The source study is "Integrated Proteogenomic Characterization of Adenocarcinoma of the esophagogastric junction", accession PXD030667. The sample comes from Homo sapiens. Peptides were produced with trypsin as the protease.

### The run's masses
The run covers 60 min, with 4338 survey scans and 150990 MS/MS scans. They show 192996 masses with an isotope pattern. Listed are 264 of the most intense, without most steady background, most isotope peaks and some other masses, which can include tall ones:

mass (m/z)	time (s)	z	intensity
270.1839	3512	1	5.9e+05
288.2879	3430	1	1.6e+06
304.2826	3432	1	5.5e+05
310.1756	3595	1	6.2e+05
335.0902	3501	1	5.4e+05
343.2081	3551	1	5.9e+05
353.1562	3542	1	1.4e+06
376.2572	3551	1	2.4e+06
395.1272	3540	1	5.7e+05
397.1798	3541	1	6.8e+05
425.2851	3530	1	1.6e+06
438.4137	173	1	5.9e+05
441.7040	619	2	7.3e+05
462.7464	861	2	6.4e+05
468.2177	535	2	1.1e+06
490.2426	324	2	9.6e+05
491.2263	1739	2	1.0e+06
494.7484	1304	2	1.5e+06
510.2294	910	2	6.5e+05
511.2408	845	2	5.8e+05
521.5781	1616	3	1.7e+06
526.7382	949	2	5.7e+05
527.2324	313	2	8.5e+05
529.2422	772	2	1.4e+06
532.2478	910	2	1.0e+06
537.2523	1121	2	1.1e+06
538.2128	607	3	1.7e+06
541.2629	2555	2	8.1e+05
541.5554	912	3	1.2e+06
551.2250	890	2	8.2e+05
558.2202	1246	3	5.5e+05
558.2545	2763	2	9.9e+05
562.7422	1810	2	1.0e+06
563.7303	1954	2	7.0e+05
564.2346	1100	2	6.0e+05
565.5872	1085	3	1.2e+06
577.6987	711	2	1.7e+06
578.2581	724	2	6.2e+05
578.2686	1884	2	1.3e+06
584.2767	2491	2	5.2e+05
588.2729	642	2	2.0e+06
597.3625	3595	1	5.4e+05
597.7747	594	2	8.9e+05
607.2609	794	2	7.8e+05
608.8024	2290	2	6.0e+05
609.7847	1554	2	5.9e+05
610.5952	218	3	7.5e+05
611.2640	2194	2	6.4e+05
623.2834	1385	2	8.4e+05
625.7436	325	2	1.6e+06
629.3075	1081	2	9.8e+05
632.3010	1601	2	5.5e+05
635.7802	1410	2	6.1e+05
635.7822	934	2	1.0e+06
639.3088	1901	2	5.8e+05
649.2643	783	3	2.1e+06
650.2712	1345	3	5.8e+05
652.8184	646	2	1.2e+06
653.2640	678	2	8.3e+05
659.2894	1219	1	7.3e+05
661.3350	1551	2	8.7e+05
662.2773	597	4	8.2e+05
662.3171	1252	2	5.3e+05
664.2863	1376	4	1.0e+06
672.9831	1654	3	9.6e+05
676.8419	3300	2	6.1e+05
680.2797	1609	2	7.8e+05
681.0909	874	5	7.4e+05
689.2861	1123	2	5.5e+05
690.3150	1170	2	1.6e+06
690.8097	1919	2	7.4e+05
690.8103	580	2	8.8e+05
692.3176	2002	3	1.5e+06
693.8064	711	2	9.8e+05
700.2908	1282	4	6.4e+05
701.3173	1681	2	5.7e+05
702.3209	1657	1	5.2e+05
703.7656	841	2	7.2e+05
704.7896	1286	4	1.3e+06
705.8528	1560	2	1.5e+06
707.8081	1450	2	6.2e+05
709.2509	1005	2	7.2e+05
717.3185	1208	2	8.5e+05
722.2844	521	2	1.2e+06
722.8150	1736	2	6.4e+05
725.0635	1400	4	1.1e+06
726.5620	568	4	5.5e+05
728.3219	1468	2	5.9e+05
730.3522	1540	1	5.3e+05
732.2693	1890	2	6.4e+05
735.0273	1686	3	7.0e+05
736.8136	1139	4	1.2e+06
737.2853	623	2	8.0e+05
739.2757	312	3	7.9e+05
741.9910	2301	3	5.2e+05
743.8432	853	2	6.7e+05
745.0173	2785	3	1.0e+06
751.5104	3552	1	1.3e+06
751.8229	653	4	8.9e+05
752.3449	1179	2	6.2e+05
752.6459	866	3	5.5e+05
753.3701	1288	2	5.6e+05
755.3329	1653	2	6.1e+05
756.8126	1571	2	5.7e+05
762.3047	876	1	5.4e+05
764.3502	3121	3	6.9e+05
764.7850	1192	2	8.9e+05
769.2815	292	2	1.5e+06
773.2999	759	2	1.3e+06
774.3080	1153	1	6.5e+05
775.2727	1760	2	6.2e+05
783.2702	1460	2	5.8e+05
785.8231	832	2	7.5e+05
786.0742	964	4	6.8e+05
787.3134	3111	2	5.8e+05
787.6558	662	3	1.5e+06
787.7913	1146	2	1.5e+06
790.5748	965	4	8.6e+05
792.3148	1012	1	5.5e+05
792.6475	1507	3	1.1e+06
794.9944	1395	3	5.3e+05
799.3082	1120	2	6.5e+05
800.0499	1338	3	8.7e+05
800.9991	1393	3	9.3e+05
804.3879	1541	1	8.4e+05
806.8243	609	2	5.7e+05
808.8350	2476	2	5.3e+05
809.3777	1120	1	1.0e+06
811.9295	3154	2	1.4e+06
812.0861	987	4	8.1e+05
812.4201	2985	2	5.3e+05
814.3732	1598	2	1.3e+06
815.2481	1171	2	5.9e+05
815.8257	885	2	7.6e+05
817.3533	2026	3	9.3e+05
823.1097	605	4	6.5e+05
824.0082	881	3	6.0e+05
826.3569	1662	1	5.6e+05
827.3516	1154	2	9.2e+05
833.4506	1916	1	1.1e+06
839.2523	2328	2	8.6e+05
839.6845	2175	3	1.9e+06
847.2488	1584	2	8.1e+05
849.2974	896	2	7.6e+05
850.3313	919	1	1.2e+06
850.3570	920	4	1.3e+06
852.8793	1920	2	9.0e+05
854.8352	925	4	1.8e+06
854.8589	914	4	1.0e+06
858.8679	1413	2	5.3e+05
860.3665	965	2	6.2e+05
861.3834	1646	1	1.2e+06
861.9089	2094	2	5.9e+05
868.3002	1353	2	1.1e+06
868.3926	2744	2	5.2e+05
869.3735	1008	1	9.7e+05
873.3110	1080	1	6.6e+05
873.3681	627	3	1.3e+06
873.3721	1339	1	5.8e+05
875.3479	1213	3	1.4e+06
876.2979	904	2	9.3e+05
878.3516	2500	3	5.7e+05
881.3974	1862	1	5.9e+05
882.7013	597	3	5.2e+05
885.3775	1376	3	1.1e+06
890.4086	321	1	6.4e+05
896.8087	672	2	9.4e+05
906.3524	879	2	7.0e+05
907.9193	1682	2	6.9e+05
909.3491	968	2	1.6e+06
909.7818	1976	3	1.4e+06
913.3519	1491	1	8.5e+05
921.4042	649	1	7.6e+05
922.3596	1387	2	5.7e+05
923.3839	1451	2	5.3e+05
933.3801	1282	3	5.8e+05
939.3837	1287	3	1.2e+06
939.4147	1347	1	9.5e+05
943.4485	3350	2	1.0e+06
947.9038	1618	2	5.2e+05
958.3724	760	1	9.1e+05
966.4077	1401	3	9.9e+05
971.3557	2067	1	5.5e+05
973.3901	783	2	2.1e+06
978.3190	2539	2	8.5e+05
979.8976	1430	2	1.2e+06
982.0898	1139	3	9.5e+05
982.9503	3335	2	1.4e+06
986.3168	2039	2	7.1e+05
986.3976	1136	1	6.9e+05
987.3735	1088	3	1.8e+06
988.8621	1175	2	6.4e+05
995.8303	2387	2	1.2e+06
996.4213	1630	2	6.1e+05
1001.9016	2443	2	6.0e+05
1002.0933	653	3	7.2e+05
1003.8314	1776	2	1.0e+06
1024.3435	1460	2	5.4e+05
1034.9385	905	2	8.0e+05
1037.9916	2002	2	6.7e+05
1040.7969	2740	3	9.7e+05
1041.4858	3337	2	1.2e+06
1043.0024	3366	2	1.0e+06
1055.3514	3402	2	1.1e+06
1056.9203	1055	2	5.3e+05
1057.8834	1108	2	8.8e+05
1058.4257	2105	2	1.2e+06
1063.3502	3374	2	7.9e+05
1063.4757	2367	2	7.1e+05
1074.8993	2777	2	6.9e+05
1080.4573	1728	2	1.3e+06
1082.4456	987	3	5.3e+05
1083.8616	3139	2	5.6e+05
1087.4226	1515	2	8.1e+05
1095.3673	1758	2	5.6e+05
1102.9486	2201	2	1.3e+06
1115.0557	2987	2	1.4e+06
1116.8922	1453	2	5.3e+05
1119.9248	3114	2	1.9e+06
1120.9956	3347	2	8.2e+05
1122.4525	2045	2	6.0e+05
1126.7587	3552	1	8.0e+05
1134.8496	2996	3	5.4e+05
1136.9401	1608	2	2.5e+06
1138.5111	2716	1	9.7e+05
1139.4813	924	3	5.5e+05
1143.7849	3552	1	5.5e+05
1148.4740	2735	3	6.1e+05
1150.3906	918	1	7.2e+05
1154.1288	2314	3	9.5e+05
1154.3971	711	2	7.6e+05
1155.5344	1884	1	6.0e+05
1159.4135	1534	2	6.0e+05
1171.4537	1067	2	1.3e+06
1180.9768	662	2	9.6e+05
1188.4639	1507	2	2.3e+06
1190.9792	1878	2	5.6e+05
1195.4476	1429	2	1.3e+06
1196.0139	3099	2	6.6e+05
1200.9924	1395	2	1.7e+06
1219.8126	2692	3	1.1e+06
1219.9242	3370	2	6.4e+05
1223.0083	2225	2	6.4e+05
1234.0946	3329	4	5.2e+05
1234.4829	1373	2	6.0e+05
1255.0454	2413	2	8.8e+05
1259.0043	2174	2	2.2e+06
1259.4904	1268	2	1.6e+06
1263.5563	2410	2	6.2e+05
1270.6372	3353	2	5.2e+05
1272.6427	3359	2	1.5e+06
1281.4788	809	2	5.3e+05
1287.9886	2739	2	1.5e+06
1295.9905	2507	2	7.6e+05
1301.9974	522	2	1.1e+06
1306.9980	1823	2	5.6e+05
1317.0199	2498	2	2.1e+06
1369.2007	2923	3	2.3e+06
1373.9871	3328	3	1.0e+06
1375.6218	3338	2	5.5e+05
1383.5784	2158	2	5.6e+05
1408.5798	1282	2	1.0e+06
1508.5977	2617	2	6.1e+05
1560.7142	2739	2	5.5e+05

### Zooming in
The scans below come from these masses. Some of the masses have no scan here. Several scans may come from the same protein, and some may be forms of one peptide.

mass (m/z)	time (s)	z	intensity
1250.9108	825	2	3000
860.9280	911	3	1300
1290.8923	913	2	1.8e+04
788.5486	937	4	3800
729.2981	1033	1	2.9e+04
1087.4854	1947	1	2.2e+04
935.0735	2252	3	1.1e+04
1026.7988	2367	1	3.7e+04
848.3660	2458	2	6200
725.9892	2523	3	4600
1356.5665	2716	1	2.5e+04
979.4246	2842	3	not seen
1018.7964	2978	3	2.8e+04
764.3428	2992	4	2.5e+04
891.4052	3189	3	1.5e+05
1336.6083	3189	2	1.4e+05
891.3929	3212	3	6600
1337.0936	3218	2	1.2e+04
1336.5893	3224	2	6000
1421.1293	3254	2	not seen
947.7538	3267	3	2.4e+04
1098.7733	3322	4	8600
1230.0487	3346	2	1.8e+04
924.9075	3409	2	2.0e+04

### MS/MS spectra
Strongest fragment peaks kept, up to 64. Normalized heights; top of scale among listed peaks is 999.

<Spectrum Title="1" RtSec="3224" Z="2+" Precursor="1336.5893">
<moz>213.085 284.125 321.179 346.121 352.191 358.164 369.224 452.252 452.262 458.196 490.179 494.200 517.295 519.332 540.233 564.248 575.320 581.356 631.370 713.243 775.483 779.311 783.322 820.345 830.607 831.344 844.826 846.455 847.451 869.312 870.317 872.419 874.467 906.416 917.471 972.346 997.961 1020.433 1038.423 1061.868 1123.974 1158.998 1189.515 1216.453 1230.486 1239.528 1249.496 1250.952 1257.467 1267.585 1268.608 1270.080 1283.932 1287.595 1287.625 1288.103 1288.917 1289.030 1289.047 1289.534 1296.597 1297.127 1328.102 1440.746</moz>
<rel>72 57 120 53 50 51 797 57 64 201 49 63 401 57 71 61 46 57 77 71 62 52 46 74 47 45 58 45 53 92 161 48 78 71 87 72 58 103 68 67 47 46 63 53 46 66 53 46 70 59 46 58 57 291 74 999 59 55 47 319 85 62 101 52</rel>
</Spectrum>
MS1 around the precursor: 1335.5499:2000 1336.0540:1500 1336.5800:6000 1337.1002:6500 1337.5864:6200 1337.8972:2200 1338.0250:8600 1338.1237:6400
Candidate: GREDVSNFDDEFTSEAPILT(+79.97)PPR
Certainty: 0.55
Source protein: Serine/threonine-protein kinase N2 (PKN2, Q16513), if the peptide is right
Annotated peaks:
y(3)-NH3 352.191
y(3) 369.224
y(4)-H3PO4 452.262
b(4) 458.196
b(5)-NH3 540.233
y(7)-H3PO4 775.483
b(9) 1020.433
precursor-H3PO4²⁺ 1287.595
precursor-NH3²⁺ 1328.102

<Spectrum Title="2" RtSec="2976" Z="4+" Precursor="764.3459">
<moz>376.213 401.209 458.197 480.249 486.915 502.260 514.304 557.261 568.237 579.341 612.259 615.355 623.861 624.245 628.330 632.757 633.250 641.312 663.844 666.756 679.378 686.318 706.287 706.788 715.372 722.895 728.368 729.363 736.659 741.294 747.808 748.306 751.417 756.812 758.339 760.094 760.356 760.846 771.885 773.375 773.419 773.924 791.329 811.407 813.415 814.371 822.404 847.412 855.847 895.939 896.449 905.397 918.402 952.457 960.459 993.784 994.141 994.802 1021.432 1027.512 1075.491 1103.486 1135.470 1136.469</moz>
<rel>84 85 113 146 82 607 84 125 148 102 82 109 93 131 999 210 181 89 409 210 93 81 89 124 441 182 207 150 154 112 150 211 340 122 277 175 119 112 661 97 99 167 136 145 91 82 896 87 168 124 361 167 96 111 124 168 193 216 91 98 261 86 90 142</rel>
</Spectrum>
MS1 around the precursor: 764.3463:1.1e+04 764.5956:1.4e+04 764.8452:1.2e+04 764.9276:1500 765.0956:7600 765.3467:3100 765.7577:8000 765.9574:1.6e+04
Candidate: GREDVSNFDDEFTSEAPILT(+79.97)PPREPR
Certainty: 0.99
Source protein: Serine/threonine-protein kinase N2 (PKN2, Q16513)
Annotated peaks:
y(6)²⁺ 376.213
y(3) 401.209
b(4) 458.197
b(5) 557.261
b(10)²⁺ 568.237
y(10)-H3PO4²⁺ 579.341
b(11)-NH3²⁺ 624.245
y(10)²⁺ 628.330
b(11)²⁺ 632.757
y(11)²⁺ 663.844
y(12)-H3PO4²⁺ 679.378
b(12)²⁺ 706.287
b(12)²⁺ iso1 706.788
y(13)-H3PO4²⁺ 722.895
y(12)²⁺ 728.368
b(13)-H2O²⁺ 747.808
b(13)-NH3²⁺ 748.306
y(6) 751.417
b(13)²⁺ 756.812
b(7) 758.339
precursor-NH3⁴⁺ 760.094
y(13)²⁺ 771.885
y(14)-H3PO4²⁺ 773.419
y(14)-H3PO4²⁺ iso1 773.924
b(14)-H2O²⁺ 791.329
y(14)-H2O²⁺ 813.415
y(14)²⁺ 822.404
b(15)-H2O²⁺ 855.847
y(15)²⁺ 895.939
b(8) 905.397
y(16)²⁺ 960.459
y(8)-H2O 1027.512
y(18)²⁺ 1075.491
b(20)-H3PO4²⁺ 1103.486
b(10) 1135.470

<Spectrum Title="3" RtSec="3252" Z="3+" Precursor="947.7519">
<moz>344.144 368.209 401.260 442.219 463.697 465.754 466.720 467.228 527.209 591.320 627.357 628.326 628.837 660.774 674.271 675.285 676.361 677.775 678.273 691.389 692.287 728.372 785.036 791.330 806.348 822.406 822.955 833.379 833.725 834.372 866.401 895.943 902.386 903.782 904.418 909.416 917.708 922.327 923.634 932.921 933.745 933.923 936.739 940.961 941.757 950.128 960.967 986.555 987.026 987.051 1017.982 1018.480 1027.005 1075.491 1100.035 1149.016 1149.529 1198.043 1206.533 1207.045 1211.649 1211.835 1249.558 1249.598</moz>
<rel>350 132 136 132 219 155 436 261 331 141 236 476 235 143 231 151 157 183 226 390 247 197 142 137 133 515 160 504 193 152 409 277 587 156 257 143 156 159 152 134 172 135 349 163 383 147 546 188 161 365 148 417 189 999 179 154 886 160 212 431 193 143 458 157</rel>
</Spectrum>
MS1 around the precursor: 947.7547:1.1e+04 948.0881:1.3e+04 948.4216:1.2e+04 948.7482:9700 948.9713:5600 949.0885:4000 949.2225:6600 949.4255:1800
Against scan 2, the neutral mass is about 213.12 Da lighter. The peaks in common include scan 2's y(10)²⁺, y(12)²⁺, y(14)²⁺, y(15)²⁺ and y(18)²⁺. Shifted by that mass: that scan's b(5) to 344.144 (b(3) here), b(8) to 692.287 (b(6) here).
Candidate: EDVSNFDDEFTSEAPILT(+79.97)PPREPR
Certainty: 0.90
Source protein: Serine/threonine-protein kinase N2 (PKN2, Q16513)
Annotated peaks:
b(3) 344.144
y(7)²⁺ 466.720
b(5)-H2O 527.209
y(10)²⁺ 628.326
b(6)-H2O 674.271
b(6) 692.287
y(12)²⁺ 728.372
y(14)²⁺ 822.406
y(21)³⁺ 833.379
y(22)³⁺ 866.401
y(15)²⁺ 895.943
b(8) 922.327
precursor-H2O³⁺ 941.757
y(17)²⁺ 1017.982
y(18)²⁺ 1075.491
y(19)-H3PO4²⁺ 1100.035
y(19)²⁺ 1149.016
y(21)²⁺ 1249.558

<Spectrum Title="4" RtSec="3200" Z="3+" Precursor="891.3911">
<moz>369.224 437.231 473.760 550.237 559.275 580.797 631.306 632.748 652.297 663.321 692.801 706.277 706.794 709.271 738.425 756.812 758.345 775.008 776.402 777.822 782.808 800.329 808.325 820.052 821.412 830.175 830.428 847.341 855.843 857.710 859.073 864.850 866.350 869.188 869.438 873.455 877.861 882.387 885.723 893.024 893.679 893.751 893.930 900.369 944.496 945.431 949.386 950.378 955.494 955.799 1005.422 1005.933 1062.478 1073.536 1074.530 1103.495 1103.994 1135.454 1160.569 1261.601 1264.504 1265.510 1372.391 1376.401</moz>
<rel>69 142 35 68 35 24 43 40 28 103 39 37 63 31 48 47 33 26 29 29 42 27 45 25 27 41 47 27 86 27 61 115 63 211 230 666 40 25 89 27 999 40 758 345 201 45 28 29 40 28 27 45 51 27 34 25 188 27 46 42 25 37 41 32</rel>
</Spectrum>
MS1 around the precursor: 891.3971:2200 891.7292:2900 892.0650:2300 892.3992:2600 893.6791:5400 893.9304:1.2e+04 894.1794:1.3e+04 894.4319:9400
Compared with scan 2, this peptide measures about 382.20 Da lighter. The peaks in common include scan 2's b(7), b(10), b(11)²⁺ and b(13)²⁺. Shifted by that mass, divided by the ion's charge: scan 2's y(10)²⁺ to 437.231 (y(7)²⁺ here), y(14)²⁺ to 631.306 (y(11)²⁺ here).
Candidate: GREDVSNFDDEFTSEAPILT(+79.97)PPR
Certainty: 0.99
Source protein: Serine/threonine-protein kinase N2 (PKN2, Q16513)
Annotated peaks:
y(3) 369.224
y(7)²⁺ 437.231
y(4) 550.237
y(11)²⁺ 631.306
b(11)²⁺ 632.748
y(5) 663.321
b(13)²⁺ 756.812
b(7) 758.345
y(6) 776.402
b(14)²⁺ 800.329
b(15)-H2O²⁺ 855.843
b(15)²⁺ 864.850
y(7) 873.455
precursor-NH3³⁺ 885.723
b(16)²⁺ 900.369
y(8) 944.496
y(17)-H2O²⁺ 1005.933
y(9) 1073.536
b(20)-H3PO4²⁺ 1103.495
b(10) 1135.454
y(10) 1160.569
y(11) 1261.601
b(11) 1264.504
b(11) iso1 1265.510

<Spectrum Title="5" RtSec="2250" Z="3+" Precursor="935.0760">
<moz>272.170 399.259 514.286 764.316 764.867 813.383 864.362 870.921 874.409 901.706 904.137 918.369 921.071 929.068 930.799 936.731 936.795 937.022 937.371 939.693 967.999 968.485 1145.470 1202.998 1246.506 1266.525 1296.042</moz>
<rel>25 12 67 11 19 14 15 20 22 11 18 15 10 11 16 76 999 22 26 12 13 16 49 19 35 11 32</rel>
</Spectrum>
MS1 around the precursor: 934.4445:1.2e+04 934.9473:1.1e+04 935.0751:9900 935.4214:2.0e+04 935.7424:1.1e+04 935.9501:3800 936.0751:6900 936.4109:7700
Candidate: IVVSDPEDITDC(+57.02)PRT(+79.97)PDTPNNDPR
Certainty: 0.65
Other possibilities: IVVSDPEDIT(+79.97)DC(+57.02)PRTPDTPNNDPR [0.15]
Localization is not certain.
Source protein: Serine/threonine-protein kinase N2 (PKN2, Q16513)
Annotated peaks for the leading candidate:
y(2) 272.170
b(4) 399.259
b(5) 514.286
y(7) 813.383
y(22)³⁺ 864.362
y(15)²⁺ 918.369
precursor-H2O³⁺ 929.068
b(9) 968.485
y(19)²⁺ 1145.470
y(20)²⁺ 1202.998
y(21)²⁺ 1246.506
b(22)²⁺ 1266.525
y(22)²⁺ 1296.042

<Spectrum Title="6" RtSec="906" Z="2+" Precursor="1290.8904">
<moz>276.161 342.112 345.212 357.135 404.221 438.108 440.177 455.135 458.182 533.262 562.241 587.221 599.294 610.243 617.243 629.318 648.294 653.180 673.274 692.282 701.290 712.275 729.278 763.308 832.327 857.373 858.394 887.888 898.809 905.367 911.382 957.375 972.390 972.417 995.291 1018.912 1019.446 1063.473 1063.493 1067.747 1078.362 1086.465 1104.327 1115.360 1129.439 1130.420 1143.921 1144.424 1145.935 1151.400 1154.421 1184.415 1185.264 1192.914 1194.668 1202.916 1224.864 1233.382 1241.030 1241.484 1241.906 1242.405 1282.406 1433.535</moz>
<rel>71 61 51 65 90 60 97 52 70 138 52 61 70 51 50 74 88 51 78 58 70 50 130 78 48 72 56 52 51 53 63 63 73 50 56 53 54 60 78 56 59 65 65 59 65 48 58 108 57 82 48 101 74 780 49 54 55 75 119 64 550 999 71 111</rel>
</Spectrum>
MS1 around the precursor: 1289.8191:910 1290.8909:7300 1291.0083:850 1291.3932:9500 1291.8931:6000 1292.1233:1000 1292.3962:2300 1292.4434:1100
Candidate: GFEEEHKDS(+79.97)DDDS(+79.97)S(+79.97)DDEQEK
Certainty: 0.90
Source protein: Splicing factor 3B subunit 2 (SF3B2, Q13435)
Annotated peaks:
y(2) 276.161
y(3) 404.221
y(4) 533.262
y(5) 648.294
b(6) 729.278
y(6) 763.308
y(7)-H3PO4 832.327
b(7) 857.373
b(8) 972.417
y(15)²⁺ 995.291
b(18)-H3PO4²⁺ 1104.327
precursor-H3PO4²⁺ 1241.906
precursor-H3PO4²⁺ iso1 1242.405
precursor-NH3²⁺ 1282.406

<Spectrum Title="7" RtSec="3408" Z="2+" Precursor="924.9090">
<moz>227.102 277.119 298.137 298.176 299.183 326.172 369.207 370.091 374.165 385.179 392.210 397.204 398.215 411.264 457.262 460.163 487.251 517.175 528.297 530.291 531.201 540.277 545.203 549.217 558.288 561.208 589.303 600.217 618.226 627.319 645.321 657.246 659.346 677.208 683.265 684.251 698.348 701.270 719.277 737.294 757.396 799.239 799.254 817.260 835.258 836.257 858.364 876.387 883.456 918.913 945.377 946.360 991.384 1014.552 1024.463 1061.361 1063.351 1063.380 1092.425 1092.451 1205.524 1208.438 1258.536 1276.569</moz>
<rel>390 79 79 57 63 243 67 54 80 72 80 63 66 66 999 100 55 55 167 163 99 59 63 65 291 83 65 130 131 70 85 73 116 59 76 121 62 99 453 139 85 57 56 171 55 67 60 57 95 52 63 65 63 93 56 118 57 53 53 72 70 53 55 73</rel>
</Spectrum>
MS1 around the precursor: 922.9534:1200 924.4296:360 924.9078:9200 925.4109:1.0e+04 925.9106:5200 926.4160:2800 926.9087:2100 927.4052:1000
Candidate: TS(+79.97)TFC(+57.02)GTPEFLAPEVL
Certainty: 0.45
Other possibilities: TST(+79.97)FC(+57.02)GTPEFLAPEVL [0.20]; T(+79.97)STFC(+57.02)GTPEFLAPEVL [0.10]; TSTFC(+57.02)GT(+79.97)PEFLAPEVL [0.10]
Localization is not certain.
Source protein: Serine/threonine-protein kinase N2 (PKN2, Q16513) (or a close relative)
Annotated peaks for the leading candidate:
int. APE 298.137
int. PEV 326.172
y(4) 457.262
int. PEFL 487.251
b(4) 517.175
y(5) 528.297
int. PEFLA 558.288
b(5) 677.208
b(7)-H3PO4 737.294
b(7)-H2O 817.260
b(7) 835.258
y(9) 1014.552
b(9) 1061.361
b(10) 1208.438

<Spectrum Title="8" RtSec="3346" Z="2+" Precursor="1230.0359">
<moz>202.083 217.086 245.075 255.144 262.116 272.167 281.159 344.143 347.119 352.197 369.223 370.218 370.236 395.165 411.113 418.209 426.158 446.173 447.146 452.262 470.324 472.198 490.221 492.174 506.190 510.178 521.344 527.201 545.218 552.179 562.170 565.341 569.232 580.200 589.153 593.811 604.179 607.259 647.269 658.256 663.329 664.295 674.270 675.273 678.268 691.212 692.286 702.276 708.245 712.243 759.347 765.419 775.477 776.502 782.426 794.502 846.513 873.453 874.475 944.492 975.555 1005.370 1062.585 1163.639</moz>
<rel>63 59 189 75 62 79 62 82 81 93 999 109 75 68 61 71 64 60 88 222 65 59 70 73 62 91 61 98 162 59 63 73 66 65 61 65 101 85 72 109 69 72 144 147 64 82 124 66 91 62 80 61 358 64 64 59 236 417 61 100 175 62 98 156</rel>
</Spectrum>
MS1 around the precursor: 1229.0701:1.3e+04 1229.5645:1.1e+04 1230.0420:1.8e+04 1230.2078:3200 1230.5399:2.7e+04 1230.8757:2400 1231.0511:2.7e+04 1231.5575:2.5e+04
Against scan 4, the neutral mass is about 213.09 Da lighter. The peaks in common include that scan's y(3), y(7) and y(8).
Candidate: EDVSNFDDEFTSEAPILT(+79.97)PPR
Certainty: 0.99
Source protein: Serine/threonine-protein kinase N2 (PKN2, Q16513)
Annotated peaks:
int. SN 202.083
b(2) 245.075
y(2)-NH3 255.144
int. NF 262.116
y(2) 272.167
b(3) 344.143
y(3)-NH3 352.197
y(3) 369.223
y(4)-H3PO4 452.262
int. NFDD 492.174
b(5)-H2O 527.201
b(5) 545.218
y(5)-H3PO4 565.341
a(6) 664.295
b(6)-H2O 674.270
b(6) 692.286
y(7)-H3PO4 775.477
y(8)-H3PO4 846.513
y(7) 873.453
y(8) 944.492
y(9)-H3PO4 975.555
y(10)-H3PO4 1062.585
y(11)-H3PO4 1163.639

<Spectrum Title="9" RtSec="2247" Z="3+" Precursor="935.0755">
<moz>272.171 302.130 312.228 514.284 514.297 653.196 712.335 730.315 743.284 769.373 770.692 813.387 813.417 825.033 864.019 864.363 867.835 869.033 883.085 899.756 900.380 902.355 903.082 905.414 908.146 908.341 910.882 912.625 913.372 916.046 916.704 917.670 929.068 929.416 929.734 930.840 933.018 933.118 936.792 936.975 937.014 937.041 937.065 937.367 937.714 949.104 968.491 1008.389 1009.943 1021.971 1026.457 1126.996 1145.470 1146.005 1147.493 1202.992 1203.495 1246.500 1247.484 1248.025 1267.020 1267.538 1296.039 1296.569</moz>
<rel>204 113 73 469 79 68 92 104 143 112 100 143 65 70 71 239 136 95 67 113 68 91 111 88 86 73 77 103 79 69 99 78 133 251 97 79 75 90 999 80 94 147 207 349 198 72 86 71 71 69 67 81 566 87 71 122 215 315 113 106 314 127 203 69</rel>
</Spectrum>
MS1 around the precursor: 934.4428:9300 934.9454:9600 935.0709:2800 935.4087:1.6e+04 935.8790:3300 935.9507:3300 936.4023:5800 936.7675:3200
Candidate: IVVSDPEDITDC(+57.02)PRT(+79.97)PDTPNNDPR
Certainty: 0.80
Other possibilities: IVVSDPEDITDC(+57.02)PRTPDT(+79.97)PNNDPR [0.10]
Localization is not certain.
Source protein: Serine/threonine-protein kinase N2 (PKN2, Q16513)
Annotated peaks for the leading candidate:
y(2) 272.171
b(3) 312.228
b(5) 514.284
y(6) 712.335
y(12)²⁺ 730.315
y(7) 813.387
y(22)³⁺ 864.363
y(14)²⁺ 867.835
precursor-H2O³⁺ 929.068
precursor-NH3³⁺ 929.416
b(9) 968.491
y(19)²⁺ 1145.470
y(20)²⁺ 1202.992
y(20)²⁺ iso1 1203.495
y(21)²⁺ 1246.500
y(22)²⁺ 1296.039
y(23)-H3PO4²⁺ 1296.569

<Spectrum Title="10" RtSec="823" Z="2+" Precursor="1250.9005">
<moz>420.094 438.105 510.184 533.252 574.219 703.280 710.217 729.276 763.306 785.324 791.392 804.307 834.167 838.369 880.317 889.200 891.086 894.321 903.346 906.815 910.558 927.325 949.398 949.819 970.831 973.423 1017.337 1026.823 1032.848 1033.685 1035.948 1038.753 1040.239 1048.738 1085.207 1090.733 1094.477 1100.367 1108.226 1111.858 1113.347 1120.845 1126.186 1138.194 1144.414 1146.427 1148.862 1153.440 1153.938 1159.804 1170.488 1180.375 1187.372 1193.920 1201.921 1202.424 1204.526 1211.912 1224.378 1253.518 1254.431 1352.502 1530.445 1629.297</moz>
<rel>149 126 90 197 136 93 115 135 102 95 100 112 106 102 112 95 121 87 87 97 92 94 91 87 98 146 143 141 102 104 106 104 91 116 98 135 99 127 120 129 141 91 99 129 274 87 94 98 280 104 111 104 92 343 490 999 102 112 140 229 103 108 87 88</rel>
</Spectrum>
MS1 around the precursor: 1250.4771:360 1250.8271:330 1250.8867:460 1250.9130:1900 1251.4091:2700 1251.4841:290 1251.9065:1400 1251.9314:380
Candidate: GFEEEHKDS(+79.97)DDDSS(+79.97)DDEQEK
Certainty: 0.45
Other possibilities: GFEEEHKDS(+79.97)DDDS(+79.97)SDDEQEK [0.40]
Localization is not certain.
Source protein: Splicing factor 3B subunit 2 (SF3B2, Q13435)
Annotated peaks for the leading candidate:
y(4) 533.252
b(5)-H2O 574.219
b(6) 729.276
y(6) 763.306
y(16)-H3PO4²⁺ 970.831
y(8) 1017.337
b(18)²⁺ 1113.347
y(18)²⁺ 1148.862
precursor-H3PO4²⁺ 1201.921
precursor-H3PO4²⁺ iso1 1202.424
b(10) 1254.431

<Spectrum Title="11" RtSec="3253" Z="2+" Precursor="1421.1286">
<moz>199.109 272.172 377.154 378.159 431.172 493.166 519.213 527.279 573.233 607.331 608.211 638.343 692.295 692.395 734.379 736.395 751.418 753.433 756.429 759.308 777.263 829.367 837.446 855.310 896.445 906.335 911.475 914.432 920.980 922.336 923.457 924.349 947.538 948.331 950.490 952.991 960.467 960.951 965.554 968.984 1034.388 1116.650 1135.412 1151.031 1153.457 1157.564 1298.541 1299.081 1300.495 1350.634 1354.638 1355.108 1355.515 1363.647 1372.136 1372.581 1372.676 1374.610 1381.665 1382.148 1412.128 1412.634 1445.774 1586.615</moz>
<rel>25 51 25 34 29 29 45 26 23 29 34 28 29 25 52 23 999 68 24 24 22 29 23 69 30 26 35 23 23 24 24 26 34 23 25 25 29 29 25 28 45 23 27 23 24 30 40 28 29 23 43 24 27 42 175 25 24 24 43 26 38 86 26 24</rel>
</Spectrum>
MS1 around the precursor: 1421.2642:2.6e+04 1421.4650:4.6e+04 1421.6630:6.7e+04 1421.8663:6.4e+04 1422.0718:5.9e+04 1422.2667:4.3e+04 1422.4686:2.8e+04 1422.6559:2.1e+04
Relative to scan 2, this peptide measures about 213.11 Da lighter. Shared peaks include that scan's y(6) and y(16)²⁺. Shifted by that mass: that scan's b(8) to 692.295 (b(6) here).
Candidate: EDVSNFDDEFTSEAPILT(+79.97)PPREPR
Certainty: 0.80
Other possibilities: EDVSNFDDEFT(+79.97)SEAPILTPPREPR [0.05]
Localization is not certain.
Source protein: Serine/threonine-protein kinase N2 (PKN2, Q16513)
Annotated peaks for the leading candidate:
y(2) 272.172
b(4) 431.172
b(6) 692.295
y(6) 751.418
y(16)-H3PO4²⁺ 911.475
y(7)-H2O 914.432
b(8) 922.336
y(8)-H3PO4 947.538
y(16)²⁺ 960.467
y(17)-H3PO4²⁺ 968.984
y(22)²⁺ 1299.081
precursor-H3PO4²⁺ 1372.136
precursor-H2O²⁺ 1412.128
precursor-NH3²⁺ 1412.634
b(14) 1586.615

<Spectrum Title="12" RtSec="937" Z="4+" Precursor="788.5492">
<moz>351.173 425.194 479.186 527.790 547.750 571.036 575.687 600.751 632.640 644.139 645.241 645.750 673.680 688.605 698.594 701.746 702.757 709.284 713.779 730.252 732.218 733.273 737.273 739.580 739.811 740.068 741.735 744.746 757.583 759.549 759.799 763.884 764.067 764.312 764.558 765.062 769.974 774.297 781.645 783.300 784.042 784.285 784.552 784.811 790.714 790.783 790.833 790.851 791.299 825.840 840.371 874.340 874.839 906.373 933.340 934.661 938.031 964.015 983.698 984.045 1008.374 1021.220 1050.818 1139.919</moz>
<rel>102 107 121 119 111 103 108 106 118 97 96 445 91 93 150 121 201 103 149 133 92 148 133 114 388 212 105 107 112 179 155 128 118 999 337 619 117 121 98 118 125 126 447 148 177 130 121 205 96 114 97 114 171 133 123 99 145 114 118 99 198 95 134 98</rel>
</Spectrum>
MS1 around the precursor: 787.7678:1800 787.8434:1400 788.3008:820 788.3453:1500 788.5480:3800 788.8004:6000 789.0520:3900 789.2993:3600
Candidate: GFEEEHKDSDDDS(+79.97)S(+79.97)DDEQEKKPEAPK
Certainty: 0.50
Other possibilities: YESYGM(+15.99)HSDDDANSDASSAC(+57.02)SERSYSSR isolated at M+1 [0.10]
The evidence is split between these peptides.
Source protein: Splicing factor 3B subunit 2 (SF3B2, Q13435), if the peptide is right
Annotated peaks for the leading candidate:
y(9)²⁺ 527.790
b(11)²⁺ 645.241
b(12)²⁺ 702.757
b(13)-H3PO4²⁺ 737.273
precursor-H3PO4⁴⁺ 764.067
y(25)⁴⁺ 774.297
precursor-H2O⁴⁺ 784.042
precursor-NH3⁴⁺ 784.285
y(13)²⁺ 790.851
y(14)²⁺ 874.340
y(14)²⁺ iso1 874.839

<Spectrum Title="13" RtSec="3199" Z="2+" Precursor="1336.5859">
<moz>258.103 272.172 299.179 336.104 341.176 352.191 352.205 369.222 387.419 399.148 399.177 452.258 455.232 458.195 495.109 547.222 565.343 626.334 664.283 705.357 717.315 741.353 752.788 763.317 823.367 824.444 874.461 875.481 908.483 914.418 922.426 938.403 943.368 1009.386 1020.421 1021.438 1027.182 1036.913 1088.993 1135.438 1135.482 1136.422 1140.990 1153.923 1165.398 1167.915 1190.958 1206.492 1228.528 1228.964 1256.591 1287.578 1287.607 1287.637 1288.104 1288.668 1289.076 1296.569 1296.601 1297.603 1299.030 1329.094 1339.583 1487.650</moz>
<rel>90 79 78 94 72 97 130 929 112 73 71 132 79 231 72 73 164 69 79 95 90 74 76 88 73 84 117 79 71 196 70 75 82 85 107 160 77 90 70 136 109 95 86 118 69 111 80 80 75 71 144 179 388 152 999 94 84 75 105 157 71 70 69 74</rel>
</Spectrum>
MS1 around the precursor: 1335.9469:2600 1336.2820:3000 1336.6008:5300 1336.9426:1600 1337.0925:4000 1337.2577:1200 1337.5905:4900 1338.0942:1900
Against scan 2, this peptide measures about 382.20 Da lighter. The peaks in common include that scan's b(4) and b(10). Shifted by that mass: that scan's y(6) to 369.222 (y(3) here).
Candidate: GREDVSNFDDEFTSEAPILT(+79.97)PPR
Certainty: 0.85
Source protein: Serine/threonine-protein kinase N2 (PKN2, Q16513)
Annotated peaks:
y(2) 272.172
y(3)-NH3 352.205
y(3) 369.222
y(4)-H3PO4 452.258
b(4) 458.195
y(5)-H3PO4 565.343
b(9) 1020.421
b(10) 1135.482
precursor-H3PO4²⁺ 1287.607
precursor-H3PO4²⁺ iso1 1288.104

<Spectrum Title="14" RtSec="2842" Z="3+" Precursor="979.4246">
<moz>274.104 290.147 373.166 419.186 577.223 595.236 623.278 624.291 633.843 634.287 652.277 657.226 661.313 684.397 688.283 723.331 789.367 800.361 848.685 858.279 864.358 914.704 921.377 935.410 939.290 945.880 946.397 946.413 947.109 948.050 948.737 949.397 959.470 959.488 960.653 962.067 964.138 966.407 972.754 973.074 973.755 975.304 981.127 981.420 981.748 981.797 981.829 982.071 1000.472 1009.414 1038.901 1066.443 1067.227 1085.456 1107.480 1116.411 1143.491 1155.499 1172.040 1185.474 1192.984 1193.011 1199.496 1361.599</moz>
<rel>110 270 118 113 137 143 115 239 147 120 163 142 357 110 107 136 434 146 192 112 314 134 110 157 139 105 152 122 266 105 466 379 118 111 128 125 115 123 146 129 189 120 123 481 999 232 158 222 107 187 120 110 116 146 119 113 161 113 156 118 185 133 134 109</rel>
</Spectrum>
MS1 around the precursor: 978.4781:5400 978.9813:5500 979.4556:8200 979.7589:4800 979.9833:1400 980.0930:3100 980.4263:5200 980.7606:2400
Candidate: SQSEYKPDT(+79.97)PQSGLEYSGIQELEDR
Certainty: 0.75
Other possibilities: SQSEYKPDTPQSGLEYS(+79.97)GIQELEDR [0.05]; SQSEYKPDTPQS(+79.97)GLEYSGIQELEDR [0.05]
Localization is not certain.
Source protein: Serine/threonine-protein kinase N2 (PKN2, Q16513)
Annotated peaks for the leading candidate:
y(2) 290.147
y(3) 419.186
b(5)-H2O 577.223
b(5) 595.236
y(5) 661.313
b(6) 723.331
y(6) 789.367
b(15)²⁺ 864.358
b(8) 935.410
b(16)²⁺ 945.880
y(8) 959.488
precursor-NH3³⁺ 973.755
b(18)-NH3²⁺ 1009.414
y(19)²⁺ 1107.480
b(9) 1116.411

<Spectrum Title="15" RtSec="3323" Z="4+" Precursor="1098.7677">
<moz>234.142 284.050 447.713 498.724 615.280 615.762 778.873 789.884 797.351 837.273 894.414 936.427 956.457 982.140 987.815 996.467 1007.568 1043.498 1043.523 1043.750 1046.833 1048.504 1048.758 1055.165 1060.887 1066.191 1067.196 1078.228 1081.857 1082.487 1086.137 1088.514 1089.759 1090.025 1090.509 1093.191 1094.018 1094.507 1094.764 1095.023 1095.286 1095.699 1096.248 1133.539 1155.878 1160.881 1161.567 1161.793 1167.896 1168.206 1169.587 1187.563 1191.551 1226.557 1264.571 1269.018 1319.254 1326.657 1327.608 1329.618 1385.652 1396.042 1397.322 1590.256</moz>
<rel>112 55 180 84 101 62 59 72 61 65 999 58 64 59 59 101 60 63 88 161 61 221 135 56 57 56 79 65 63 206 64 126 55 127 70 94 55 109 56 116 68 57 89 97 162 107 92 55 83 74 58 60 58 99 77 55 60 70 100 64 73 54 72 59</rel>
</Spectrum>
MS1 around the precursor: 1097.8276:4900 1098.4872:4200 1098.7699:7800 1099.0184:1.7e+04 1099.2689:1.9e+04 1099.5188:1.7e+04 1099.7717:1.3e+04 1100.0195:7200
Candidate: unassigned

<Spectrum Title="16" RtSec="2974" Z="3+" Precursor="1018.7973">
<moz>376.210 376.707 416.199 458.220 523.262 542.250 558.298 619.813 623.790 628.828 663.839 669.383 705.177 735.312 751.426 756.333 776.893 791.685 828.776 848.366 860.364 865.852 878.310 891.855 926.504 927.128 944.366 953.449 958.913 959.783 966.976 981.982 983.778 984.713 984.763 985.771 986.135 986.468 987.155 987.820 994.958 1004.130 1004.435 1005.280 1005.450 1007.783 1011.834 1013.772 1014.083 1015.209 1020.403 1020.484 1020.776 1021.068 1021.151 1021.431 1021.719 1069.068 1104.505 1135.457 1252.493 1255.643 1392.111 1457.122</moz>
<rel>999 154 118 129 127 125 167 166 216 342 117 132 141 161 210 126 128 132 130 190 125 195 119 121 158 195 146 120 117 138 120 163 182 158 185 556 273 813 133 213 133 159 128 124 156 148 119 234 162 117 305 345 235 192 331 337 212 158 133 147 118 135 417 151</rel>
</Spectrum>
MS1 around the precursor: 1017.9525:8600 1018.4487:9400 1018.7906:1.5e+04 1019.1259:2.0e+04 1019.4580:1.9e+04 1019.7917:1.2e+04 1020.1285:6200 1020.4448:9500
Same neutral mass as scan 2, in a different charge state and at about the same time. Shared peaks include scan 2's b(10), y(6), y(6)²⁺ and y(11)²⁺.
Candidate: GREDVSNFDDEFTSEAPILT(+79.97)PPREPR
Certainty: 0.55
Source protein: Serine/threonine-protein kinase N2 (PKN2, Q16513), if the peptide is right
Annotated peaks:
y(6)²⁺ 376.210
y(8)²⁺ 523.262
y(10)-NH3²⁺ 619.813
y(11)²⁺ 663.839
y(6) 751.426
b(16)-NH3²⁺ 891.855
precursor-H3PO4³⁺ 986.135
precursor-H3PO4³⁺ iso1 986.468
b(18)²⁺ 1005.450
b(10) 1135.457
y(10) 1255.643
b(24)²⁺ 1392.111

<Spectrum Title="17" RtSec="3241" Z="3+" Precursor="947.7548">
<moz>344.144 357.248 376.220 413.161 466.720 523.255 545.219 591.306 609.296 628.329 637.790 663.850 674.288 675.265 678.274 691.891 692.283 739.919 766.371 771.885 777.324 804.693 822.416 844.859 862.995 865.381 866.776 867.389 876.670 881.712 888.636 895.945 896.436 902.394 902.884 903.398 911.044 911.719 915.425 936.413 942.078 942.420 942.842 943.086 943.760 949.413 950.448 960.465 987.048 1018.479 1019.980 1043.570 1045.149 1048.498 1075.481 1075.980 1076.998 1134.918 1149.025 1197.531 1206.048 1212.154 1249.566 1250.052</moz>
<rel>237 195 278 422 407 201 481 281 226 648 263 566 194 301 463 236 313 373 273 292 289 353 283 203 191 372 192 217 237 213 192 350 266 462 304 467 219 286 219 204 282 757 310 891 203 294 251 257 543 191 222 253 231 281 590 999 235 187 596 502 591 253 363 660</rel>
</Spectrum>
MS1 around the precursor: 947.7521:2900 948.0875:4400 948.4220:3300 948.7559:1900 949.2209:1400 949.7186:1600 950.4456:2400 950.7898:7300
The same precursor as scan 3 and at about the same time. Recurring here: that scan's b(6), y(7)²⁺, y(10)²⁺, y(14)²⁺, y(15)²⁺, y(18)²⁺, y(19)²⁺ and y(21)²⁺.
Candidate: EDVSNFDDEFTSEAPILT(+79.97)PPREPR
Certainty: 0.99
Source protein: Serine/threonine-protein kinase N2 (PKN2, Q16513)
Annotated peaks:
b(3) 344.144
b(4)-H2O 413.161
y(7)²⁺ 466.720
y(8)²⁺ 523.255
b(5) 545.219
y(10)²⁺ 628.329
y(11)²⁺ 663.850
b(6)-NH3 675.265
b(6) 692.283
y(13)²⁺ 771.885
y(14)²⁺ 822.416
y(15)²⁺ 895.945
precursor-NH3³⁺ 942.078
precursor-NH3³⁺ iso1 942.420
y(16)²⁺ 960.465
y(18)²⁺ 1075.481
y(18)²⁺ iso1 1075.980
y(19)²⁺ 1149.025
y(20)-NH3²⁺ 1197.531
y(20)²⁺ 1206.048
y(21)²⁺ 1249.566

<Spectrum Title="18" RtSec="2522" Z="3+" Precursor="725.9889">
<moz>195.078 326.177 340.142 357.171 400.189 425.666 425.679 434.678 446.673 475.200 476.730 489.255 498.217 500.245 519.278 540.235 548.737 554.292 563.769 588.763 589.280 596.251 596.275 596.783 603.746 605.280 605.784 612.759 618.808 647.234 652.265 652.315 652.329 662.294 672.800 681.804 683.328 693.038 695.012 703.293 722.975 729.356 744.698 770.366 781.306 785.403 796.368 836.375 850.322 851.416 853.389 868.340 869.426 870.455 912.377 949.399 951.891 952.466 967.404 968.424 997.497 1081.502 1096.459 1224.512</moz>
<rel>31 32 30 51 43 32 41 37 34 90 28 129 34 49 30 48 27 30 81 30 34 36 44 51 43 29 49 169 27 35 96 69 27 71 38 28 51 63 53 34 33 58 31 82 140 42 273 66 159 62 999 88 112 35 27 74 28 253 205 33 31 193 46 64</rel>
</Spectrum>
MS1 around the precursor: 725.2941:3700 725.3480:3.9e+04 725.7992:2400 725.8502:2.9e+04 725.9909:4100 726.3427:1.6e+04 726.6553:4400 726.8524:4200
Candidate: KS(+79.97)QDLESVQEVGGSYWQR
Certainty: 0.99
Source protein: HEAT repeat-containing protein 1 (HEATR1, Q9H583)
Annotated peaks:
b(3)-H3PO4 326.177
b(7)-H2O²⁺ 425.666
b(7)²⁺ 434.678
b(8)-H2O²⁺ 475.200
y(8)²⁺ 476.730
y(3) 489.255
b(5)-H3PO4 554.292
b(10)-H3PO4²⁺ 563.769
y(10)-H2O²⁺ 596.275
y(10)-H2O²⁺ iso1 596.783
b(10)-H2O²⁺ 603.746
y(10)²⁺ 605.280
b(10)²⁺ 612.759
b(5) 652.265
y(4) 652.315
b(11)²⁺ 662.294
b(12)-H2O²⁺ 681.804
b(6)-H3PO4 683.328
b(7)-H3PO4 770.366
b(6) 781.306
y(6) 796.368
y(7)-NH3 836.375
b(7)-H2O 850.322
y(7) 853.389
b(7) 868.340
b(8)-H3PO4 869.426
b(8)-H2O 949.399
y(8) 952.466
b(8) 967.404
b(9)-H3PO4 997.497
y(9) 1081.502
b(10) 1224.512

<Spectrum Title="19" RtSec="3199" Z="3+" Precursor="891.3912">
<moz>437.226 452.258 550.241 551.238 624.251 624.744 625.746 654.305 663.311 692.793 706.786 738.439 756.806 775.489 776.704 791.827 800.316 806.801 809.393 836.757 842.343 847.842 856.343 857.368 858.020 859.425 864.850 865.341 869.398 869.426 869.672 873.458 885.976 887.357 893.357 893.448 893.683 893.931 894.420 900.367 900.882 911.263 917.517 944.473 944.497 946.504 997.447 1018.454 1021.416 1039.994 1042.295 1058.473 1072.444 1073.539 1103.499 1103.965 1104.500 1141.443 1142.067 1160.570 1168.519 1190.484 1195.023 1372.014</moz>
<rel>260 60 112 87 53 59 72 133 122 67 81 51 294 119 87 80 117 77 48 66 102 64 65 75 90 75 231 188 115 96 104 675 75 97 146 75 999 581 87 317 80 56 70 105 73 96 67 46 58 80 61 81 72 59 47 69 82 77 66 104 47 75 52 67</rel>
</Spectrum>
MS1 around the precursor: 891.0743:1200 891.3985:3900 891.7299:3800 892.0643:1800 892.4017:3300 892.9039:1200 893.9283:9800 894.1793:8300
The same precursor as scan 4 and at about the same time. Recurring here: that scan's b(16)²⁺, y(4), y(5), y(7), y(7)²⁺, y(8), y(9) and y(10).
Candidate: GREDVSNFDDEFTSEAPILT(+79.97)PPR
Certainty: 0.90
Source protein: Serine/threonine-protein kinase N2 (PKN2, Q16513)
Annotated peaks:
y(7)²⁺ 437.226
y(4)-H3PO4 452.258
y(4) 550.241
b(11)-NH3²⁺ 624.251
y(5) 663.311
b(13)²⁺ 756.806
y(7)-H3PO4 775.489
b(14)-NH3²⁺ 791.827
b(14)²⁺ 800.316
b(15)-NH3²⁺ 856.343
b(15)²⁺ 864.850
y(7) 873.458
b(16)²⁺ 900.367
y(8) 944.497
y(18)²⁺ 1058.473
y(9) 1073.539
b(20)-H3PO4²⁺ 1103.499
y(10) 1160.570

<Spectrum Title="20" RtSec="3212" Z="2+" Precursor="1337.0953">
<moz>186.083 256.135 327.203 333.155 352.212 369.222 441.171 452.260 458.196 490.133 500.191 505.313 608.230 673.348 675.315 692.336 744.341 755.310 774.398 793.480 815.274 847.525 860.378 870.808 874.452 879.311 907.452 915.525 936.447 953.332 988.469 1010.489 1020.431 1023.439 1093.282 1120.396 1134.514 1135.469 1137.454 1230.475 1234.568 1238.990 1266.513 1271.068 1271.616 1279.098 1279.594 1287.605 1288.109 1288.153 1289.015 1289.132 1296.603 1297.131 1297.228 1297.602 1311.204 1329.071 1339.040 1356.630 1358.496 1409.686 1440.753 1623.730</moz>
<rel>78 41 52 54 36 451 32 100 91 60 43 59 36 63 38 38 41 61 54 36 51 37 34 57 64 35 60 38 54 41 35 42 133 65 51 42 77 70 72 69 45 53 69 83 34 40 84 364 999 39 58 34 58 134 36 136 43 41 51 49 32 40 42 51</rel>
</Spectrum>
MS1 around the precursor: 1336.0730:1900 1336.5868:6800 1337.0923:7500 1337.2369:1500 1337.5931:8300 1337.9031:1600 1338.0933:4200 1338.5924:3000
Candidate: GREDVSNFDDEFTSEAPILT(+79.97)PPR isolated at M+1
Certainty: 0.40
Other possibilities: GREDVSNFDDEFTS(+79.97)EAPILTPPR isolated at M+1 [0.10]; GREDVSNFDDEFT(+79.97)SEAPILTPPR isolated at M+1 [0.05]
Localization is not certain.
Source protein: Serine/threonine-protein kinase N2 (PKN2, Q16513), if the peptide is right
Annotated peaks for the leading candidate:
y(3) 369.222
b(4)-NH3 441.171
y(4)-H3PO4 452.260
b(4) 458.196
b(9) 1020.431
b(10) 1135.469
precursor-H3PO4²⁺ 1287.605
precursor-H3PO4²⁺ iso1 1288.109

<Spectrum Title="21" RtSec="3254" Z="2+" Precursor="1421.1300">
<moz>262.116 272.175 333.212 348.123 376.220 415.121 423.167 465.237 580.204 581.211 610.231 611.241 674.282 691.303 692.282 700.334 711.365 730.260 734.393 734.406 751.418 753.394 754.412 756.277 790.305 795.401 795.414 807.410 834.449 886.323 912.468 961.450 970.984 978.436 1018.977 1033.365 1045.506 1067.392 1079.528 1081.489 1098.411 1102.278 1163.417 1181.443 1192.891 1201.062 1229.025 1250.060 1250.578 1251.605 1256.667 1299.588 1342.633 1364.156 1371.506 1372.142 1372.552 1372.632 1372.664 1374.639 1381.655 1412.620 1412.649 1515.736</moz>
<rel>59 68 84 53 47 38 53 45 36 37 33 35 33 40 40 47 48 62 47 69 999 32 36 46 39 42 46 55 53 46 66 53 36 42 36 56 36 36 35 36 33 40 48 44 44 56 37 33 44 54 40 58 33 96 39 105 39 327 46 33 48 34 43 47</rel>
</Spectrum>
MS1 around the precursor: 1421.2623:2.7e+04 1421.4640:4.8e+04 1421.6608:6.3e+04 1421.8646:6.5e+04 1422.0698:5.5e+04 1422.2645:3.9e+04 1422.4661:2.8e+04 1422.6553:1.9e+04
Against scan 8, the neutral mass is about 382.19 Da heavier. Recurring here: that scan's b(6) and y(2). Moved by the same mass: that scan's y(3) to 751.418 (y(6) here).
Candidate: EDVSNFDDEFTSEAPILT(+79.97)PPREPR
Certainty: 0.60
Source protein: Serine/threonine-protein kinase N2 (PKN2, Q16513), if the peptide is right
Annotated peaks:
y(2) 272.175
b(6)-H2O 674.282
b(6) 692.282
y(6)-NH3 734.393
y(6) 751.418
y(7)-H3PO4 834.449
b(9)-H2O 1033.365
y(8) 1045.506
b(10)-NH3 1181.443
precursor-H3PO4²⁺ 1372.142
precursor-H3PO4²⁺ iso1 1372.632
precursor-NH3²⁺ 1412.620

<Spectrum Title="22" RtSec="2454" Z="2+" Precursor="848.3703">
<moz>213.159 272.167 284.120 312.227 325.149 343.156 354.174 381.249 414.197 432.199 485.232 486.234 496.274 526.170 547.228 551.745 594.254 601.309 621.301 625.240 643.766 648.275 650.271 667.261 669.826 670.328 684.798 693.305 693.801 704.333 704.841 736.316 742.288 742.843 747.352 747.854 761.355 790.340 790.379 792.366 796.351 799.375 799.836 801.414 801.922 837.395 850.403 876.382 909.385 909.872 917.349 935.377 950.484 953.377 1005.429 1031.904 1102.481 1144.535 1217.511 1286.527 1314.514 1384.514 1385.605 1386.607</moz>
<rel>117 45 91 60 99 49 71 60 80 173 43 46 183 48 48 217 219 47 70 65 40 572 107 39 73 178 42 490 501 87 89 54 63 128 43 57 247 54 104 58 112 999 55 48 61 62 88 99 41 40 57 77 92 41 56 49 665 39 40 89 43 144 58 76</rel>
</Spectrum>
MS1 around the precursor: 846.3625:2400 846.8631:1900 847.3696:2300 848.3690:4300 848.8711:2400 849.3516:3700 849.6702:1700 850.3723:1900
Candidate: IVVS(+79.97)DPEDITDC(+57.02)PR
Certainty: 0.99
Source protein: Serine/threonine-protein kinase N2 (PKN2, Q16513)
Annotated peaks:
b(2) 213.159
y(2) 272.167
b(3) 312.227
b(4)-H3PO4 381.249
y(3) 432.199
b(5)-H3PO4 496.274
y(4) 547.228
y(9)²⁺ 551.745
b(5) 594.254
y(11)-H3PO4²⁺ 643.766
y(5) 648.275
y(12)-H3PO4²⁺ 693.305
y(12)-H3PO4²⁺ iso1 693.801
y(12)²⁺ 742.288
y(13)-H3PO4²⁺ 742.843
y(6) 761.355
precursor-H3PO4²⁺ 799.375
b(8)-H3PO4 837.395
y(7) 876.382
b(8)-H2O 917.349
b(8) 935.377
b(9)-H3PO4 950.484
y(8) 1005.429
y(9) 1102.481
y(10) 1217.511
y(11)-H3PO4 1286.527
y(11) 1384.514
y(12)-H3PO4 1385.605
y(12)-H3PO4 iso1 1386.607

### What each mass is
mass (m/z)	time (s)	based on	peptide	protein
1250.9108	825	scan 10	GFEEEHKDS(+79.97)DDDSS(+79.97)DDEQEK (site uncertain)	SF3B2
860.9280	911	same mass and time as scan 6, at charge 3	GFEEEHKDS(+79.97)DDDS(+79.97)S(+79.97)DDEQEK	SF3B2
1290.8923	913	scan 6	GFEEEHKDS(+79.97)DDDS(+79.97)S(+79.97)DDEQEK	SF3B2
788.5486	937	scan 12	GFEEEHKDSDDDS(+79.97)S(+79.97)DDEQEKKPEAPK (only a guess)	SF3B2, if the peptide is right
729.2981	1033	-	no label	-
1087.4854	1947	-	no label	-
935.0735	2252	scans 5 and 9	IVVSDPEDITDC(+57.02)PRT(+79.97)PDTPNNDPR (site uncertain)	PKN2
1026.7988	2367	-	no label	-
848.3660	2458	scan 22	IVVS(+79.97)DPEDITDC(+57.02)PR	PKN2
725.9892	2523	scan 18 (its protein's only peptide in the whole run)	KS(+79.97)QDLESVQEVGGSYWQR	HEATR1 (rests on one peptide)
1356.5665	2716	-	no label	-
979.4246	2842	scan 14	SQSEYKPDT(+79.97)PQSGLEYSGIQELEDR (site uncertain)	PKN2
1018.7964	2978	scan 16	GREDVSNFDDEFTSEAPILT(+79.97)PPREPR (uncertain)	PKN2, if the peptide is right
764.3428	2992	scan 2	GREDVSNFDDEFTSEAPILT(+79.97)PPREPR	PKN2
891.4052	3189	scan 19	GREDVSNFDDEFTSEAPILT(+79.97)PPR	PKN2
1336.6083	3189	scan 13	GREDVSNFDDEFTSEAPILT(+79.97)PPR	PKN2
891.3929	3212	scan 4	GREDVSNFDDEFTSEAPILT(+79.97)PPR	PKN2
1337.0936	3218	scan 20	GREDVSNFDDEFTSEAPILT(+79.97)PPR isolated at M+1 (only a guess)	PKN2, if the peptide is right
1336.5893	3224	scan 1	GREDVSNFDDEFTSEAPILT(+79.97)PPR (uncertain)	PKN2, if the peptide is right
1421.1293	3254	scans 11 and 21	EDVSNFDDEFTSEAPILT(+79.97)PPREPR (site uncertain)	PKN2
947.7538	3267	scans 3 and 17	EDVSNFDDEFTSEAPILT(+79.97)PPREPR	PKN2
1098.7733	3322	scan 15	no label	-
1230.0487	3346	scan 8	EDVSNFDDEFTSEAPILT(+79.97)PPR	PKN2
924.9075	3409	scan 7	TS(+79.97)TFC(+57.02)GTPEFLAPEVL (site uncertain)	PKN2 (or a close relative)

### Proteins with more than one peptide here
- Scans 2, 3, 4, 5, 7, 8, 9, 11, 13, 14, 17, 19 and 22: 8 peptides of Serine/threonine-protein kinase N2 (PKN2, Q16513). These scans cover residues 107-130, 620-644, 814-829 and 939-964 of its 984 residues. 1 of the peptides could also come from a close relative. Scans 1, 16, 20 and 21 may belong here too.